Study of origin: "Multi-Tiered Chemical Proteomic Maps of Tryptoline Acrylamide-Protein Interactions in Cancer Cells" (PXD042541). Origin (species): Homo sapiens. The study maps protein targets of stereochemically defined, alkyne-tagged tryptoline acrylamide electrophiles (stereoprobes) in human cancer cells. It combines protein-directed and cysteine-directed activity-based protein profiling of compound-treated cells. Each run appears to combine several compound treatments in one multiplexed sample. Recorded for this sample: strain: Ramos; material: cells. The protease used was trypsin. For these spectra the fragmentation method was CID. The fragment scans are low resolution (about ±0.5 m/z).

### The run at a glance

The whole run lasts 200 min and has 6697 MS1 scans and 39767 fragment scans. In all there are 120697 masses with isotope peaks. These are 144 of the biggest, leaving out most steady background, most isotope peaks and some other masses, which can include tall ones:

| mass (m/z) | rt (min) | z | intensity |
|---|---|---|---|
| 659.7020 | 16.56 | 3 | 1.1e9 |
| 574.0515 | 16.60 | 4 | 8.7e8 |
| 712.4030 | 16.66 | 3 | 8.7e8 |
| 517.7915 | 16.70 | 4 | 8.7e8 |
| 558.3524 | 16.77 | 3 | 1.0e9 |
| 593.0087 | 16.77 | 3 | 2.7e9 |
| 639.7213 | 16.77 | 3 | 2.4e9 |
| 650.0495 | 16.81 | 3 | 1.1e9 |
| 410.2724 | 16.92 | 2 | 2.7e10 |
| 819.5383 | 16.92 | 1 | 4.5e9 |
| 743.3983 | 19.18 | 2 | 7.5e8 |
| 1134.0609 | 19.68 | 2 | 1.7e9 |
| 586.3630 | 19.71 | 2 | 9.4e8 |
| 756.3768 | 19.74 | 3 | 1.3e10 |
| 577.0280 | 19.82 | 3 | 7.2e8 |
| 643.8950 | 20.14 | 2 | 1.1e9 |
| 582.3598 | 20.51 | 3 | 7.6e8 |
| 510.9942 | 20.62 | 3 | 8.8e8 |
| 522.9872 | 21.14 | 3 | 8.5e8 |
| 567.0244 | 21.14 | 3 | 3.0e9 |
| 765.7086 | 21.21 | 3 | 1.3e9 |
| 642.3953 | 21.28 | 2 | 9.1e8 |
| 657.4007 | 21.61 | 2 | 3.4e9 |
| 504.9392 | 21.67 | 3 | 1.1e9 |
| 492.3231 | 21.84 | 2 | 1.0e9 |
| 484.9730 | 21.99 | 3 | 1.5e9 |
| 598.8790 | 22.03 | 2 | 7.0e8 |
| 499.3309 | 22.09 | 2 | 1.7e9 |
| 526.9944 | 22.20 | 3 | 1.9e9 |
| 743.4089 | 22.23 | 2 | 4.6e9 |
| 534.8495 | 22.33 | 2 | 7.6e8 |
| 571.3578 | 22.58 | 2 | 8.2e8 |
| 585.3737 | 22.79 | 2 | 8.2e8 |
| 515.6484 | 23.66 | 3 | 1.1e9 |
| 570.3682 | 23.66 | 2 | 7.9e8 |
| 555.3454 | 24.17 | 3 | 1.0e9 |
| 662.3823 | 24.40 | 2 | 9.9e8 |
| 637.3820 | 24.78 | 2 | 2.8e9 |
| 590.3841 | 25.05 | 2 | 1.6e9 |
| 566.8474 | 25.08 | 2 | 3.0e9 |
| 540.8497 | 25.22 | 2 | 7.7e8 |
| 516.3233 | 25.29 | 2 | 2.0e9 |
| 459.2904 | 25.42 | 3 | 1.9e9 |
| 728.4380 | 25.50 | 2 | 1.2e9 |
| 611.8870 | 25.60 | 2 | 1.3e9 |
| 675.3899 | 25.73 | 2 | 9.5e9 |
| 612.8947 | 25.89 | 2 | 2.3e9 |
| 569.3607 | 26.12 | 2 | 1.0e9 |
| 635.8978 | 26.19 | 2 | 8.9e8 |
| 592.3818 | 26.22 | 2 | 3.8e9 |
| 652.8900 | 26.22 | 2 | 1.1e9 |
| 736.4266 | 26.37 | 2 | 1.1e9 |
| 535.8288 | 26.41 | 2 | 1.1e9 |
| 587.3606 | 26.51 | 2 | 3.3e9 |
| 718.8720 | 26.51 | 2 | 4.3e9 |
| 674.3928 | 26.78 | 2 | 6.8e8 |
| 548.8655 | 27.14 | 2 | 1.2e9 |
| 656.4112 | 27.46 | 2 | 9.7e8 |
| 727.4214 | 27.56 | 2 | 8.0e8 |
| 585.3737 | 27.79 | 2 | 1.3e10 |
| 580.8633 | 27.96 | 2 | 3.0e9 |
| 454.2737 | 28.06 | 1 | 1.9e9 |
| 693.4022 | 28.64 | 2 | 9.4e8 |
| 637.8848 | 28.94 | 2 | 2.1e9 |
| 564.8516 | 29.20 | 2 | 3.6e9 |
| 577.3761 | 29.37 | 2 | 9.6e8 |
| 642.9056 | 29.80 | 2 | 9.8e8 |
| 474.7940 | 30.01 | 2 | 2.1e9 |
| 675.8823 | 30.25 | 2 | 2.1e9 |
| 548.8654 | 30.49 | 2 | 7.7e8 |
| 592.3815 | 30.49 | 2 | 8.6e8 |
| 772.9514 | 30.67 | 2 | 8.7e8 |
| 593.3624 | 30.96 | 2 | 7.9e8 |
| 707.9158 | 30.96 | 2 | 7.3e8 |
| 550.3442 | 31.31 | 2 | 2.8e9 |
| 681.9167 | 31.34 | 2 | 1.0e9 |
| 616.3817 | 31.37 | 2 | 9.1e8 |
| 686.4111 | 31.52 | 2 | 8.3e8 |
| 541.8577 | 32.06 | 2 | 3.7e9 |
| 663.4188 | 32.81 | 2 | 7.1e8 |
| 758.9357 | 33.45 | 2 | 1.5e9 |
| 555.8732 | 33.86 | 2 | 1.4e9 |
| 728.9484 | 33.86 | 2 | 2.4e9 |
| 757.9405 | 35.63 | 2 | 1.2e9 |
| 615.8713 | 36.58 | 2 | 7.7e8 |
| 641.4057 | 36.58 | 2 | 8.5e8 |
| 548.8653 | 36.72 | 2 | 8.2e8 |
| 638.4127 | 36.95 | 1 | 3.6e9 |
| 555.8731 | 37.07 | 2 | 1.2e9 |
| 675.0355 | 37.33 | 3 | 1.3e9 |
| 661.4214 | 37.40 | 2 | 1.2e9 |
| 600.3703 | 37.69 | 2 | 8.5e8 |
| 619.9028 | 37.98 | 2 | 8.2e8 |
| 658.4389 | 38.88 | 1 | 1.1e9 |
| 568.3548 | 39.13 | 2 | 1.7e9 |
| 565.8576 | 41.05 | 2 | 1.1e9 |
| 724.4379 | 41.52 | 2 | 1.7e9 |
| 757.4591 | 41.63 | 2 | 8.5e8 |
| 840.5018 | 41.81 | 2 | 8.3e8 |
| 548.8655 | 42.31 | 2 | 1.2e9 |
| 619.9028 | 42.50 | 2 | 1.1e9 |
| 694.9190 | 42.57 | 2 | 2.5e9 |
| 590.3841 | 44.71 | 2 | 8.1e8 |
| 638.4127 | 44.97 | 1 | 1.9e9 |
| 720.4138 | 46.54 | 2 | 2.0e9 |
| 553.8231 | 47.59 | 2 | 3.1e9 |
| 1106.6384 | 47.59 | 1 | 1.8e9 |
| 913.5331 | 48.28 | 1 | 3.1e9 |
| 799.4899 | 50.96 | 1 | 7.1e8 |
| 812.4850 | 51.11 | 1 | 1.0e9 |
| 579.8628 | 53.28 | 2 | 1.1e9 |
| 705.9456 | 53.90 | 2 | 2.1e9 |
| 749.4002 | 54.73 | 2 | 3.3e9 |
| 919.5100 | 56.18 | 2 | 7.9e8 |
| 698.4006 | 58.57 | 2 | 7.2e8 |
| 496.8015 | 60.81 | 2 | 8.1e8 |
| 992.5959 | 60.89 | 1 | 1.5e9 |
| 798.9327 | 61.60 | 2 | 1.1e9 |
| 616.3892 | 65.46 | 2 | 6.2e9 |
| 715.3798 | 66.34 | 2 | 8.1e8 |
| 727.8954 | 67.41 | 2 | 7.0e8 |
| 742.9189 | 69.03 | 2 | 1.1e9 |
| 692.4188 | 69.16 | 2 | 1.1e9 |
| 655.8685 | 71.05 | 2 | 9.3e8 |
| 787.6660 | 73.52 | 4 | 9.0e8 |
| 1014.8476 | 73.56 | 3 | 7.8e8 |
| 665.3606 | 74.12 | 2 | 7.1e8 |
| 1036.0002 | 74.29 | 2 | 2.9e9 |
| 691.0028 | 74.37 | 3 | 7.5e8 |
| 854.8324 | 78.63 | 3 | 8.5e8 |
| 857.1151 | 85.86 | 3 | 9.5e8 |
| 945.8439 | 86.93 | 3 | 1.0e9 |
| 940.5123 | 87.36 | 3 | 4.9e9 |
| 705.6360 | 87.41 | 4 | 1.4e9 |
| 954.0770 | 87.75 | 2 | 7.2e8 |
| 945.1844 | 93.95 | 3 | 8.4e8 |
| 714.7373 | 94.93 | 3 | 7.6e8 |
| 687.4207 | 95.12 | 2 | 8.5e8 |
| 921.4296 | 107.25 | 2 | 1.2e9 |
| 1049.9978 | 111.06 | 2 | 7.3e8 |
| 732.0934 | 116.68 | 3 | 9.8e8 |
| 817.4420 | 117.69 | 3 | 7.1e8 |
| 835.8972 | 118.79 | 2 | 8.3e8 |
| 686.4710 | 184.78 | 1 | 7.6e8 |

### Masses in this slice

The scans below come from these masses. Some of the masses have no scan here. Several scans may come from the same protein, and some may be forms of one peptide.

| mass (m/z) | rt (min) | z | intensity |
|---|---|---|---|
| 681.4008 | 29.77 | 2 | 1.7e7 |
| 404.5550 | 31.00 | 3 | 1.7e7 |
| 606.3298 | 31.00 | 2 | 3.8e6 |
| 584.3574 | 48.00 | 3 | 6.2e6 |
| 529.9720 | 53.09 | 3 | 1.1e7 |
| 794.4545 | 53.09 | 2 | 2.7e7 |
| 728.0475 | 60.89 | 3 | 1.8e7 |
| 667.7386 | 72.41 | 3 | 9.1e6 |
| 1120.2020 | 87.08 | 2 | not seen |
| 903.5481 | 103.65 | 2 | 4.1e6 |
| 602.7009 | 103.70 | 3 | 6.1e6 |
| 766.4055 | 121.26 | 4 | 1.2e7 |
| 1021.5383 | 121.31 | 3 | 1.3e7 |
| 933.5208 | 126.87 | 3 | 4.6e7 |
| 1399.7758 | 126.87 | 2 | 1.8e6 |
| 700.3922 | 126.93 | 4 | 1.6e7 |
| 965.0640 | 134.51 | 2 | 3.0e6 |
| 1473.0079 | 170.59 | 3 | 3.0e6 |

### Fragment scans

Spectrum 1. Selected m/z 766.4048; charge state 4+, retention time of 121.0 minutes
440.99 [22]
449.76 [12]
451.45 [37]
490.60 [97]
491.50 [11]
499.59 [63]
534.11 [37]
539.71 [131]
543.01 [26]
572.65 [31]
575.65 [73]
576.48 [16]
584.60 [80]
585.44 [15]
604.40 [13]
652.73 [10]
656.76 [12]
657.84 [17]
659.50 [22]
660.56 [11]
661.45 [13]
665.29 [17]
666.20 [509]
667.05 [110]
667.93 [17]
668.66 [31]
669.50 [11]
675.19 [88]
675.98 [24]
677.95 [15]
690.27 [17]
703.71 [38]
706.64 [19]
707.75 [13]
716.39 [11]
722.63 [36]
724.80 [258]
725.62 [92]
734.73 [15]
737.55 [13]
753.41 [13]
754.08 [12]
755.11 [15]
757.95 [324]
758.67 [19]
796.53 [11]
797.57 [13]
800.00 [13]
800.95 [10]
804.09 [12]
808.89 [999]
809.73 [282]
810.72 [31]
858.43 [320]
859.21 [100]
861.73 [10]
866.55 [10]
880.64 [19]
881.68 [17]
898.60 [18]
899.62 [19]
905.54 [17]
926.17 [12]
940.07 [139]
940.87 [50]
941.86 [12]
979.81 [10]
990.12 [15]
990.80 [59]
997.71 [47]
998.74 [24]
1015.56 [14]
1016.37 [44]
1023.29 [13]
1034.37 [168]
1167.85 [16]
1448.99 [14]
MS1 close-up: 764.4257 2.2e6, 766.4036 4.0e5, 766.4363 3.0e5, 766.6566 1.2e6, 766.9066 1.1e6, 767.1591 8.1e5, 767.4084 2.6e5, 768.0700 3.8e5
Fragment annotation:
451.45 y1
490.60 y5^2
539.71 y6^2 or y11^3
572.65 y12^3
675.19 b9^2
703.71 y9^2
722.63 y16^3
724.80 b10^2
808.89 y11^2
858.43 y12^2
997.71 b6
998.74 b6 M+1
Candidate: [+304.2071]-TFDETVSTYVPLAQQVEDFHK[+304.2071], confident, 99%
Source protein: Targeting protein for Xklp2 (TPX2, Q9ULW0)

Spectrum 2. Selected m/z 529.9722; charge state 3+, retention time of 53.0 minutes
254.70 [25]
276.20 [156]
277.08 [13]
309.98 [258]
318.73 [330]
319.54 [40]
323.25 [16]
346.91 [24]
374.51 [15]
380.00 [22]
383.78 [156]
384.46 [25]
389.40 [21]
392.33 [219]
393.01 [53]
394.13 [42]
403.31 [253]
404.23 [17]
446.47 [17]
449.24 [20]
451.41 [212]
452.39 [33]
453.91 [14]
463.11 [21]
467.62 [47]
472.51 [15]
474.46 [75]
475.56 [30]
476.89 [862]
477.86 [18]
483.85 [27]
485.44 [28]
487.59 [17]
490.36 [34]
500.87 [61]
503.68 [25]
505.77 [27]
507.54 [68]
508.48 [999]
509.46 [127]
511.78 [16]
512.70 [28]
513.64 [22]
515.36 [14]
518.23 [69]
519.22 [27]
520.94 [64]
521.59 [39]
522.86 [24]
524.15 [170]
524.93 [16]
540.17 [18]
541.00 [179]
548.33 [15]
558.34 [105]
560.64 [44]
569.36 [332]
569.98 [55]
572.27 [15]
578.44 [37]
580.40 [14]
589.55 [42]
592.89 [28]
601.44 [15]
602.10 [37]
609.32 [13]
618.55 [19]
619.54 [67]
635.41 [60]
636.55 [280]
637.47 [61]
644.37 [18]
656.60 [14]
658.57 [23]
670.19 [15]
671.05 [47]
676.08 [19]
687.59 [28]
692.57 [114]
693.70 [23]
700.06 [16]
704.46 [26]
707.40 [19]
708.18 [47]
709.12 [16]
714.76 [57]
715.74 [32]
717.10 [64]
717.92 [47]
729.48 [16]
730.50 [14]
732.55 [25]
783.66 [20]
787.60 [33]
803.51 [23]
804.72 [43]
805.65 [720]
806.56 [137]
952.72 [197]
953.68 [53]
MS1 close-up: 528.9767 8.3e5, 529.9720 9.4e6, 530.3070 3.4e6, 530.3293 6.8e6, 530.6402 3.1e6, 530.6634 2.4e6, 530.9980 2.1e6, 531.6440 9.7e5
Fragment annotation:
392.33 a1 or y4^2
403.31 b6^2
451.41 y1
452.39 y1 M+1
476.89 b7^2
508.48 y2
509.46 y2 M+1
524.15 p-H2O^3
541.00 b8^2
569.36 b9^2
578.44 b3
635.41 b4
636.55 y3
637.47 y3 M+1
692.57 b5
693.70 b5 M+1
805.65 b6
806.56 b6 M+1
952.72 b7
Candidate: [+304.2071]-N[+0.9840]GTGGLFQGK[+304.2071], confident, 98%
Source protein: Targeting protein for Xklp2 (TPX2, Q9ULW0)

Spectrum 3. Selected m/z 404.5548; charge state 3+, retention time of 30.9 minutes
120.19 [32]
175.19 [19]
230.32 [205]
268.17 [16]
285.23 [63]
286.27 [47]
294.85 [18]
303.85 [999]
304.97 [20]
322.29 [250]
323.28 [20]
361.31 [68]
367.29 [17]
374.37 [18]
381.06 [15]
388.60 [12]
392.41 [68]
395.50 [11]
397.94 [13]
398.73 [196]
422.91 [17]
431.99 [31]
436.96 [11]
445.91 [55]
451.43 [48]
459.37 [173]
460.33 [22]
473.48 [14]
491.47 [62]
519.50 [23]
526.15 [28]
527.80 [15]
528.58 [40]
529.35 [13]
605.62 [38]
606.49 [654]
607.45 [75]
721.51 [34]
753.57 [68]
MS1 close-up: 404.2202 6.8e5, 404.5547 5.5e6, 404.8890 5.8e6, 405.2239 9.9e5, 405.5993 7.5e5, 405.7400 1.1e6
Fragment annotation:
120.19 immonium F
230.32 y3^2
303.85 y4^2
322.29 y2
361.31 y5^2
392.41 b1
398.73 p-H2O^3
445.91 b5^2
459.37 y3
460.33 y3 M+1
491.47 b2
519.50 b6^2
606.49 y4 or b3
721.51 y5
753.57 b4
Candidate: [+304.2071]-SVDFHFR, confident, 99%
Source protein: Targeting protein for Xklp2 (TPX2, Q9ULW0)

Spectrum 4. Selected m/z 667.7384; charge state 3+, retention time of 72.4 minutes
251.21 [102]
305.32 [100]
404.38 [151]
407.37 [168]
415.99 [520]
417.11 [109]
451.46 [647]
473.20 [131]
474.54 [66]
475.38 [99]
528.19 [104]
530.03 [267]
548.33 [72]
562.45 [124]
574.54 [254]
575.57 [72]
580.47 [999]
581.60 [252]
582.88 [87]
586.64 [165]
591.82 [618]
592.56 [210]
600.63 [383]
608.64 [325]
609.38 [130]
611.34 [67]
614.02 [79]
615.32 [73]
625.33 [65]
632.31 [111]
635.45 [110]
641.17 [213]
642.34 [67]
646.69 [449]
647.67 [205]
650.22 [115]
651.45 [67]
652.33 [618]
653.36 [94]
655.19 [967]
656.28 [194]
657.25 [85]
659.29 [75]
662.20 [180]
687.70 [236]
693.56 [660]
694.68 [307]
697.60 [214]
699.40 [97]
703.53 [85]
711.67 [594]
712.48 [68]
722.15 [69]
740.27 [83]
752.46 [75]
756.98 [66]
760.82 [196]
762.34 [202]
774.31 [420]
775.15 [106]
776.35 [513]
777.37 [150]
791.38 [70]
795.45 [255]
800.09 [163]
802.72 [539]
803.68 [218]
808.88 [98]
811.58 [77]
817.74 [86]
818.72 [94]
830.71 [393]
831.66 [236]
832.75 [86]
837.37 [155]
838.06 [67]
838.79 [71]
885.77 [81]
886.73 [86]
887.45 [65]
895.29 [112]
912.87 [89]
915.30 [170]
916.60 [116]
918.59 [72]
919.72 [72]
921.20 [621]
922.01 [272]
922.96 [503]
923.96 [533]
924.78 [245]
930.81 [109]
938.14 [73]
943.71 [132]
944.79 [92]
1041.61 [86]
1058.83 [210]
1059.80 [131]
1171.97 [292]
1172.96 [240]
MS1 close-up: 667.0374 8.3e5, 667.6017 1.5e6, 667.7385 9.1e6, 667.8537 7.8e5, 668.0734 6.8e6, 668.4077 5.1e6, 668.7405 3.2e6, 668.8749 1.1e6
Fragment annotation:
404.38 b1
415.99 y4^2
451.46 y1
475.38 b2
530.03 b7^2
562.45 y2-H2O
574.54 b3
575.57 b3 M+1
580.47 y2
581.60 y2 M+1
586.64 b8^2
600.63 y7^2
655.19 b9^2
662.20 p-H2O^3
687.70 b4
693.56 y3
694.68 y3 M+1
711.67 b10^2
776.35 b11^2
802.72 b5
803.68 b5 M+1
830.71 y4
831.66 y4 M+1
943.71 y5
944.79 y5 M+1
1058.83 b7
1059.80 b7 M+1
Candidate: [+304.2071]-VAVLDQQIHLEK[+304.2071], confident, 99%
Source protein: Tubulin epsilon and delta complex protein 2 (TEDC2, Q7L2K0)

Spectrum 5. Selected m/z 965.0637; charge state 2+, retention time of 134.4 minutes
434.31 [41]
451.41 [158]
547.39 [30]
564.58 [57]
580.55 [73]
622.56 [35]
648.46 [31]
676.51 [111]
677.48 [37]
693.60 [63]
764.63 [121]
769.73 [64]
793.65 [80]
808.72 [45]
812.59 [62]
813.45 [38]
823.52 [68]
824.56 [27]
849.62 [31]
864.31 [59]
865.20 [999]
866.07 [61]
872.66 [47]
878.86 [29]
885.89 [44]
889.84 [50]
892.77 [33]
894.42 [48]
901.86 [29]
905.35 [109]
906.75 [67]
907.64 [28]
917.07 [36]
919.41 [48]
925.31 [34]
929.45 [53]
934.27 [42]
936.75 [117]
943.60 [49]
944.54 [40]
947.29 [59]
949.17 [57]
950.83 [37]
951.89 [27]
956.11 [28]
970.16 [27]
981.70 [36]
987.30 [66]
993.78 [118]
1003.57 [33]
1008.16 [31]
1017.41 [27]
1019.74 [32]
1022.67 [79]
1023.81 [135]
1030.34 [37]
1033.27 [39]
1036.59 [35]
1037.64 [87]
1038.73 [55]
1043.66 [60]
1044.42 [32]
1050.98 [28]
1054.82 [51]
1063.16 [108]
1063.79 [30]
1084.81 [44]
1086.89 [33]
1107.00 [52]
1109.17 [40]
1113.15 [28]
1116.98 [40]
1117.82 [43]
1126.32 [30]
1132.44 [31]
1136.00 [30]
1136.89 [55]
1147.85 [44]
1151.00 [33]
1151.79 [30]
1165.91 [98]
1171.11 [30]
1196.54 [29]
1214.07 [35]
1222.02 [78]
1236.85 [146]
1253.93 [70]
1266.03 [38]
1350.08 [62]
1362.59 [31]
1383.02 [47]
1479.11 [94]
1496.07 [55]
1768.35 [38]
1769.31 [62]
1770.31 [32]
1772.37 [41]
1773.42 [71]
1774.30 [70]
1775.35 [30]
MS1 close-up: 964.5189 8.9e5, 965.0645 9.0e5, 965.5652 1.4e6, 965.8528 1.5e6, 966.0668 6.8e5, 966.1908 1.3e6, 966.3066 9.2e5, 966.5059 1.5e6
Fragment annotation:
434.31 b1
451.41 y1
580.55 y2
648.46 a3
676.51 b3
677.48 b3 M+1
693.60 y3
764.63 y4
823.52 b4
824.56 b4 M+1
892.77 y5
936.75 b5
993.78 y6
1019.74 b6-H2O
1037.64 b6
1038.73 b6 M+1
1147.85 b7-H2O
1165.91 b7
1236.85 b8
1253.93 y8
1383.02 y9
1479.11 b10
1496.07 y10
Candidate: [+304.2071]-ELEFLTQALEK[+304.2071], confident, 99%
Source protein: Tubulin epsilon and delta complex protein 2 (TEDC2, Q7L2K0)

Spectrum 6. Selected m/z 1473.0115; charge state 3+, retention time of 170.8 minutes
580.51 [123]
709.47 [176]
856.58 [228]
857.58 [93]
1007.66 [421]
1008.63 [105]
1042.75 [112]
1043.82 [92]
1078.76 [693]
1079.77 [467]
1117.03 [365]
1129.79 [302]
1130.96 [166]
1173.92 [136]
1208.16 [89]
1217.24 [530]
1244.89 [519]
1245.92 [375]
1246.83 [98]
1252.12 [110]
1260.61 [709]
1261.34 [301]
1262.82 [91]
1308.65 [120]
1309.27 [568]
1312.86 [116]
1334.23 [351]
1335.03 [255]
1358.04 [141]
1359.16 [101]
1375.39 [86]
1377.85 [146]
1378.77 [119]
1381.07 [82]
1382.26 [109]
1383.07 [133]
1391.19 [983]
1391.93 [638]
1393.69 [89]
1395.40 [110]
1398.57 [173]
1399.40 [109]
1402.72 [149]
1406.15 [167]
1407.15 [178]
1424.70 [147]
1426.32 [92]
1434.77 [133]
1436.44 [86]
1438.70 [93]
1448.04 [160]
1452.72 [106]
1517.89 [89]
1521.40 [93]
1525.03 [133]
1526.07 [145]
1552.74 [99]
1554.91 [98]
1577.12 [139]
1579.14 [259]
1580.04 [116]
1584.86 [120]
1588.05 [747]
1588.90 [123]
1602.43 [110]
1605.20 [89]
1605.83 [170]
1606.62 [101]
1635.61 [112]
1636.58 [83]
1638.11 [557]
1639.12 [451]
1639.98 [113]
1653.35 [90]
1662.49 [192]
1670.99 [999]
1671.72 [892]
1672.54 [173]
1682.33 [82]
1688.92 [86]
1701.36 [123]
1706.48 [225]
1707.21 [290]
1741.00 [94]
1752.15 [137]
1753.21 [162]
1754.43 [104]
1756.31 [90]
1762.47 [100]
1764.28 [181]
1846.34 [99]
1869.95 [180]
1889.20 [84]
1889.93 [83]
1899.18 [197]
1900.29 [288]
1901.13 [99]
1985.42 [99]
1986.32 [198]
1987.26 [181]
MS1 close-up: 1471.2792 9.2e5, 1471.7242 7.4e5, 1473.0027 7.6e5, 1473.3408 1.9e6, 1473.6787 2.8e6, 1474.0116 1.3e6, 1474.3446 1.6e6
Fragment annotation:
580.51 y2
709.47 y3
856.58 y4
857.58 y4 M+1
1007.66 b6
1008.63 b6 M+1
1042.75 y5
1043.82 y5 M+1
1078.76 b7
1079.77 b7 M+1
1129.79 y6
1130.96 y6 M+1
1244.89 y7
1245.92 y7 M+1
1262.82 b9
1358.04 y8
1359.16 y8 M+1
1377.85 b10
1378.77 b10 M+1
1525.03 b11
1526.07 b11 M+1
1638.11 b12
1639.12 b12 M+1
1752.15 b13
1753.21 b13 M+1
1899.18 b14
Candidate: [+304.2071]-SSYSYDAPSDFINFSSLDDEGDTQNIDSWFEEK[+304.2071], confident, 99%
Source protein: Targeting protein for Xklp2 (TPX2, Q9ULW0)

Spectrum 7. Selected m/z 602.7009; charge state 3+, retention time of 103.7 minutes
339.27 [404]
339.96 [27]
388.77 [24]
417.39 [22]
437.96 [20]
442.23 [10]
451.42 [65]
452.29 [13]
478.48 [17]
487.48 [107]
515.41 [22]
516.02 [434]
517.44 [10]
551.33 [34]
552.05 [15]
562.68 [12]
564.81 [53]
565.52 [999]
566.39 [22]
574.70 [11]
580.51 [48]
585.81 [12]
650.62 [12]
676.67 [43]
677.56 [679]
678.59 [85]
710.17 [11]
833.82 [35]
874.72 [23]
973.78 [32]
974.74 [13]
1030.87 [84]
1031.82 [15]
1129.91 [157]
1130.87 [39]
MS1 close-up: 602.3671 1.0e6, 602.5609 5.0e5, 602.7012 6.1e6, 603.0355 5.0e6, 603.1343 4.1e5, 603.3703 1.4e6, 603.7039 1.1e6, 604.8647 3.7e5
Fragment annotation:
339.27 y3^2
417.39 y5^2
437.96 b5^2
451.42 y1
452.29 y1 M+1
487.48 b6^2
516.02 b7^2
565.52 b8^2
580.51 y2
677.56 y3
833.82 y5
874.72 b5
973.78 b6
974.74 b6 M+1
1030.87 b7
1031.82 y7
1129.91 b8
1130.87 b8 M+1
Candidate: [+304.2071]-ILEDVVGVPEK[+304.2071], confident, 99%
Source protein: Targeting protein for Xklp2 (TPX2, Q9ULW0)

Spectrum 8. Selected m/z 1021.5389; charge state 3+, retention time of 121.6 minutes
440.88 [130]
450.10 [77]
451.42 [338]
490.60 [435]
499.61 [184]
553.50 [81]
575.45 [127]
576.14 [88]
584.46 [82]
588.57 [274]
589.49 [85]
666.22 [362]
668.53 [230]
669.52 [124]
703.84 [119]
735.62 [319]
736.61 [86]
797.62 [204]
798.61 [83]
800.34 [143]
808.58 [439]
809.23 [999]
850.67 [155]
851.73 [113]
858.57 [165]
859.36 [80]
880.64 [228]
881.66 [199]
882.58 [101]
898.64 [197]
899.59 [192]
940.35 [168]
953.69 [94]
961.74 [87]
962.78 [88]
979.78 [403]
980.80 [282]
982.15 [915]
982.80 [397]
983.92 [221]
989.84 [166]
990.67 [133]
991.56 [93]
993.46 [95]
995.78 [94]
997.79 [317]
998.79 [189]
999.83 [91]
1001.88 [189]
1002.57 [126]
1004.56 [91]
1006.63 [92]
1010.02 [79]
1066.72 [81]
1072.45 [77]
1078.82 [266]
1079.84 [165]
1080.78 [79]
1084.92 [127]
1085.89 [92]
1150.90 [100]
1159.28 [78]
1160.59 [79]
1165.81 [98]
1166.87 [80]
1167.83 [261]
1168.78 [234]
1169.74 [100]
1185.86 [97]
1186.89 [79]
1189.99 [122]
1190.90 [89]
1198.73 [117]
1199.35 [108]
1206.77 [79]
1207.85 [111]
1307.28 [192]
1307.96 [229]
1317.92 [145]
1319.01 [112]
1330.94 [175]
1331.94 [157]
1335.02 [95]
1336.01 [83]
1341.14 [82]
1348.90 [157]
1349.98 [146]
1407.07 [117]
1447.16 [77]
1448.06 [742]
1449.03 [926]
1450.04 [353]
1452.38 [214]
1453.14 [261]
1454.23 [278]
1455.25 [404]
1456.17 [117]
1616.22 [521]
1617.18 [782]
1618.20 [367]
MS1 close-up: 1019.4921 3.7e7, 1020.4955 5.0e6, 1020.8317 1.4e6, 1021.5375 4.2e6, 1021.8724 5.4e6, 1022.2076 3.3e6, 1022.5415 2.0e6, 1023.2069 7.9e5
Same neutral mass as scan 1, at another charge. Recurring here: scan 1's b6, y1, y5^2 and y11^2.
Fragment annotation:
450.10 b5^2
451.42 y1
490.60 y5^2
553.50 b2
588.57 y2
589.49 y2 M+1
668.53 b3
669.52 b3 M+1
735.62 y3
736.61 y3 M+1
797.62 b4
798.61 b4 M+1
808.58 y11^2
850.67 y4
880.64 b5-H2O
898.64 b5
961.74 y5-H2O
979.78 y5
980.80 y5 M+1
993.46 b15^2
997.79 b6
998.79 b6 M+1
1066.72 b7-H2O
1078.82 y6
1079.84 y6 M+1
1167.83 b8-H2O
1168.78 b8-H2O M+1
1185.86 b8
1186.89 b8 M+1
1206.77 y7
1317.92 y8-NH3
1319.01 y8-NH3 M+1
1335.02 y8
1336.01 y8 M+1
1348.90 b9
1349.98 b9 M+1
1448.06 b10
1616.22 y11
Candidate: [+304.2071]-TFDETVSTYVPLAQQVEDFHK[+304.2071], confident, 99%
Source protein: Targeting protein for Xklp2 (TPX2, Q9ULW0)

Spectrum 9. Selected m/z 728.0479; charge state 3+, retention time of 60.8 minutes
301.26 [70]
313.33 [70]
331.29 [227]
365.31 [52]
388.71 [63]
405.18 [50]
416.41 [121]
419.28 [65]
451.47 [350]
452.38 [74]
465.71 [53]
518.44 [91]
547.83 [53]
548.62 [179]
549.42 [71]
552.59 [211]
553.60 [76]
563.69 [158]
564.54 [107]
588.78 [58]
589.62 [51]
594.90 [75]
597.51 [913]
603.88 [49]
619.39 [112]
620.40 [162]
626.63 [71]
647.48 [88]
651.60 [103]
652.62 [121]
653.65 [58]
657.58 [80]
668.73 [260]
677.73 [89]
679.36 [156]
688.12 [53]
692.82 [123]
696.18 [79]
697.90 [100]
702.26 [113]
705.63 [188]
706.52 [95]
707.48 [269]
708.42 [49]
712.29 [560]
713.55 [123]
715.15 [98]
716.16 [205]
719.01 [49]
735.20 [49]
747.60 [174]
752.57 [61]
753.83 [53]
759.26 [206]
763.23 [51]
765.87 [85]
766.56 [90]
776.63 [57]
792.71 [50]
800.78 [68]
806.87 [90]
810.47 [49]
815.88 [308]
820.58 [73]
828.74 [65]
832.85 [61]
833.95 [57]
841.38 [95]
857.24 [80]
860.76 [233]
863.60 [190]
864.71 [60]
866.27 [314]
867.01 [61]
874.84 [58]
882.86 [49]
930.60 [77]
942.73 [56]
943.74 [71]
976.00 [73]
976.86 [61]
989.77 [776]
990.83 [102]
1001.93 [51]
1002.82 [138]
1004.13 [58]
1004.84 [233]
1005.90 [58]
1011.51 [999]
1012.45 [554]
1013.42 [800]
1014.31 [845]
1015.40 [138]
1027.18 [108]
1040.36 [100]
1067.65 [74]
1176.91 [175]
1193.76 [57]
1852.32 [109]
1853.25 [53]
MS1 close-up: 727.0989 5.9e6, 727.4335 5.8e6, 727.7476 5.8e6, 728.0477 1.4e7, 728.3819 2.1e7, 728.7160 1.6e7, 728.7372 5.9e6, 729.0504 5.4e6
Fragment annotation:
313.33 y2-H2O
331.29 y2
419.28 b1
518.44 b2
597.51 y9^2
619.39 b3
747.60 b4
860.76 b5
882.86 y14^2
989.77 b6
990.83 b6 M+1
1004.84 b14^2
1193.76 y9
Candidate: [+304.2071]-NVTQIEPFC[+57.0215]LETDRR, confident, 99%
Source protein: Targeting protein for Xklp2 (TPX2, Q9ULW0)

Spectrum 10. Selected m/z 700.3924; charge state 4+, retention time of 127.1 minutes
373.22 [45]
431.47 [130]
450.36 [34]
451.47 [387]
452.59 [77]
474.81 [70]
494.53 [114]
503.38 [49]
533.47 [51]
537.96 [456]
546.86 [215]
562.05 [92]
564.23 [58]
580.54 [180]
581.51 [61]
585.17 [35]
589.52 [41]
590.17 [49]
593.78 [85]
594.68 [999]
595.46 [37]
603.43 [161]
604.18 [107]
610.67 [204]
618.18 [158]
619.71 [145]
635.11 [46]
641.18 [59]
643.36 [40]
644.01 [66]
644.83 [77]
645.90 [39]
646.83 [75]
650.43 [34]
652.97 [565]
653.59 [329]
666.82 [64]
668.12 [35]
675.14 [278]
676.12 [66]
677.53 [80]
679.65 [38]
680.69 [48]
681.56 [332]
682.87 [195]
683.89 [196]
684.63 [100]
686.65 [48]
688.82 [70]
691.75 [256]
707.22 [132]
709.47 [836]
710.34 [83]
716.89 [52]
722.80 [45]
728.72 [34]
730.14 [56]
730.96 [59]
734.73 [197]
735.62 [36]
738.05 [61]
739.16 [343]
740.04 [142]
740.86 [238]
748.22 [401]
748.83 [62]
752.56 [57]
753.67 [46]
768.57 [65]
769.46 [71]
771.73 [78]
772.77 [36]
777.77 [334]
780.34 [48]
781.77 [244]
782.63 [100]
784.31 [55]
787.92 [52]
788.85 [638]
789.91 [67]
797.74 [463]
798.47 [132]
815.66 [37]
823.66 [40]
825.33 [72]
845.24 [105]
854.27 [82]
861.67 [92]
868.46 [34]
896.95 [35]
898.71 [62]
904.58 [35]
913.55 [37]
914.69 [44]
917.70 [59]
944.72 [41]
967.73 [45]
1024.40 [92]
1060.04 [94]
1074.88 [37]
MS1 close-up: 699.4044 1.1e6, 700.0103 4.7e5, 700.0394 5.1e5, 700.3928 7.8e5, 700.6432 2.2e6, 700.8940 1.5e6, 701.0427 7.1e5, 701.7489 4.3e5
Fragment annotation:
451.47 y1
452.59 y1 M+1
580.54 y2
581.51 y2 M+1
594.68 b10-H2O^2
603.43 b10^2
619.71 y8^2
652.97 b11^2
681.56 y3
748.22 y10^2
752.56 y4
781.77 b13^2
797.74 y11^2
845.24 y12-H2O^2
854.27 y12^2
861.67 b6
1024.40 b17^2
1060.04 b18^2
Candidate: [+304.2071]-SVAEGLSGSLVQEPFQLATEK[+304.2071], confident, 99%
Source protein: Targeting protein for Xklp2 (TPX2, Q9ULW0)

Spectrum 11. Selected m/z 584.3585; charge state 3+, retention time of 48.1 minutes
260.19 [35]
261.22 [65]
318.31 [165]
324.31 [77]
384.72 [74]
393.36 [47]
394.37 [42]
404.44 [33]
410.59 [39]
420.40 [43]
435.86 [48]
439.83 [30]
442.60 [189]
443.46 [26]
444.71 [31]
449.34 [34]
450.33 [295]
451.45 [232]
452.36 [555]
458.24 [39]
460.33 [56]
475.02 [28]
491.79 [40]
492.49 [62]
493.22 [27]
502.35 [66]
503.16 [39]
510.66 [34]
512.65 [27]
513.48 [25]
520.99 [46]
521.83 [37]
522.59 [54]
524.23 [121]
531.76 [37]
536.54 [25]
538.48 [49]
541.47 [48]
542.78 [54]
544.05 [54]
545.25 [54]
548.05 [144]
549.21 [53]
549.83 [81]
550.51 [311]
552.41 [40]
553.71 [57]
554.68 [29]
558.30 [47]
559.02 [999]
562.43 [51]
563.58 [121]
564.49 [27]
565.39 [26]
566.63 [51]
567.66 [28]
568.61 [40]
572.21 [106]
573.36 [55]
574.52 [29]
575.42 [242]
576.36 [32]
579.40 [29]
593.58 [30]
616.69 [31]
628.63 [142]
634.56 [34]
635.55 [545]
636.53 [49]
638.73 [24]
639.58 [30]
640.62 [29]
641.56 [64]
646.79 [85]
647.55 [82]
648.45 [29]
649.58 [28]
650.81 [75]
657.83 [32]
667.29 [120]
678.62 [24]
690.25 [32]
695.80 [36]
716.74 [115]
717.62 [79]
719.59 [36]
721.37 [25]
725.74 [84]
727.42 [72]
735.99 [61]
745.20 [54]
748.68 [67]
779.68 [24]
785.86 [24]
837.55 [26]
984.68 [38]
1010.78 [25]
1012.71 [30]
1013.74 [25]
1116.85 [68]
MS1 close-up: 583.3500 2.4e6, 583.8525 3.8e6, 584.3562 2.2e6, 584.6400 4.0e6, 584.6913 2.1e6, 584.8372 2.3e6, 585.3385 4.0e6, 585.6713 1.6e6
Fragment annotation:
318.31 y3^2
538.48 y2
549.83 b7-H2O^2
559.02 b7^2
635.55 y3
636.53 y3 M+1
748.68 y4
1116.85 b7
Candidate: K[+304.2071]DDINLLPSK[+304.2071], unlikely, 25%
Source protein: Targeting protein for Xklp2 (TPX2, Q9ULW0), if the peptide is right

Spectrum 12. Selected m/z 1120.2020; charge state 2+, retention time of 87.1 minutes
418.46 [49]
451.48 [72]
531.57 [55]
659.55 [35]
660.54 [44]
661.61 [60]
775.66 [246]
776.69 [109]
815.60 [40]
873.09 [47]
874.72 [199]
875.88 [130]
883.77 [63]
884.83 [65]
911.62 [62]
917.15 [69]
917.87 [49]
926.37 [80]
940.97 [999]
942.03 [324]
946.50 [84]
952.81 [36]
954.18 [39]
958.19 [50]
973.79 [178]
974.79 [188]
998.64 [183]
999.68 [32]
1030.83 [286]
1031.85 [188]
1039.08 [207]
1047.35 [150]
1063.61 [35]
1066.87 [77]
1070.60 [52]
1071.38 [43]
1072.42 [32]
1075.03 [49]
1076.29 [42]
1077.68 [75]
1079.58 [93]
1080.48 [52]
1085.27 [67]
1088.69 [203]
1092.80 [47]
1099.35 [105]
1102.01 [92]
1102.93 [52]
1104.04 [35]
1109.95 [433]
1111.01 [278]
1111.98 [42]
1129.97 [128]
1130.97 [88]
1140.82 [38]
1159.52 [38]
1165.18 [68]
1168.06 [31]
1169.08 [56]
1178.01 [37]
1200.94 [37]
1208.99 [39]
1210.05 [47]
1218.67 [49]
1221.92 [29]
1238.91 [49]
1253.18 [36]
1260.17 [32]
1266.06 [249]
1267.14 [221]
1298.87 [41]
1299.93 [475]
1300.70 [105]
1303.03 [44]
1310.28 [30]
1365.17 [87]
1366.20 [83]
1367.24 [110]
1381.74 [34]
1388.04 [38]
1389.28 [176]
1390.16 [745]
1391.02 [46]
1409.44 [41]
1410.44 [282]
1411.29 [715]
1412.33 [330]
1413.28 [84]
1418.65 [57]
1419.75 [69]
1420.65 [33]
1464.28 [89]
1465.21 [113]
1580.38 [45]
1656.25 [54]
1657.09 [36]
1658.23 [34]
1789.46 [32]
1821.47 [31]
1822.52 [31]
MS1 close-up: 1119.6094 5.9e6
Fragment annotation:
418.46 b1
451.48 y1
531.57 b2
660.54 b3
775.66 b4
776.69 b4 M+1
874.72 b5
875.88 b5 M+1
883.77 y2
973.79 b6
1030.83 b7
1031.85 b7 M+1
1092.80 y4-NH3
1109.95 y4
1129.97 b8
1130.97 b8 M+1
1266.06 y6
1267.14 y6 M+1
1365.17 y7
1366.20 y7 M+1
1464.28 y8
Candidate: [+304.2071]-ILEDVVGVPEK[+304.2071]K[+304.2071] isolated at M+1, confident, 99%
Source protein: Targeting protein for Xklp2 (TPX2, Q9ULW0)

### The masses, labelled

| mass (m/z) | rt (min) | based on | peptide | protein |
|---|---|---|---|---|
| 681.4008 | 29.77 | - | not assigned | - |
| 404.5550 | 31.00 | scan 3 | [+304.2071]-SVDFHFR | TPX2 |
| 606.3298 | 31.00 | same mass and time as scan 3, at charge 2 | [+304.2071]-SVDFHFR | TPX2 |
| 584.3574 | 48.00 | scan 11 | K[+304.2071]DDINLLPSK[+304.2071] (only a guess) | TPX2, if the peptide is right |
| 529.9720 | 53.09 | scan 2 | [+304.2071]-N[+0.9840]GTGGLFQGK[+304.2071] | TPX2 |
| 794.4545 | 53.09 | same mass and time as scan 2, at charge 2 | [+304.2071]-N[+0.9840]GTGGLFQGK[+304.2071] | TPX2 |
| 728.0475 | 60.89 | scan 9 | [+304.2071]-NVTQIEPFC[+57.0215]LETDRR | TPX2 |
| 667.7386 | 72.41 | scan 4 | [+304.2071]-VAVLDQQIHLEK[+304.2071] | TEDC2 |
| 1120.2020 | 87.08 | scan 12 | [+304.2071]-ILEDVVGVPEK[+304.2071]K[+304.2071] isolated at M+1 | TPX2 |
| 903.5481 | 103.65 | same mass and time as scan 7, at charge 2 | [+304.2071]-ILEDVVGVPEK[+304.2071] | TPX2 |
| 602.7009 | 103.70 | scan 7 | [+304.2071]-ILEDVVGVPEK[+304.2071] | TPX2 |
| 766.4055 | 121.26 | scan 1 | [+304.2071]-TFDETVSTYVPLAQQVEDFHK[+304.2071] | TPX2 |
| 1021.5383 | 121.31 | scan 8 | [+304.2071]-TFDETVSTYVPLAQQVEDFHK[+304.2071] | TPX2 |
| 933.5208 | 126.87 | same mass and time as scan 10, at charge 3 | [+304.2071]-SVAEGLSGSLVQEPFQLATEK[+304.2071] | TPX2 |
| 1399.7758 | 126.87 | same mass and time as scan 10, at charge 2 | [+304.2071]-SVAEGLSGSLVQEPFQLATEK[+304.2071] | TPX2 |
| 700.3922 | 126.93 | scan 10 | [+304.2071]-SVAEGLSGSLVQEPFQLATEK[+304.2071] | TPX2 |
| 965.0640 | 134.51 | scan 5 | [+304.2071]-ELEFLTQALEK[+304.2071] | TEDC2 |
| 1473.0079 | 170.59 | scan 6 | [+304.2071]-SSYSYDAPSDFINFSSLDDEGDTQNIDSWFEEK[+304.2071] | TPX2 |

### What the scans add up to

- Scans 1, 2, 3, 6, 7, 8, 9, 10 and 12: 8 peptides of Targeting protein for Xklp2 (TPX2, Q9ULW0). These scans cover residues 6-38, 49-58, 257-263, 316-336, 466-477, 586-600 and 646-666 of its 747 residues. Scan 11 may belong here too.
- Scans 4 and 5: 2 peptides of Tubulin epsilon and delta complex protein 2 (TEDC2, Q7L2K0). These scans cover residues 76-86 and 374-385 of its 433 residues.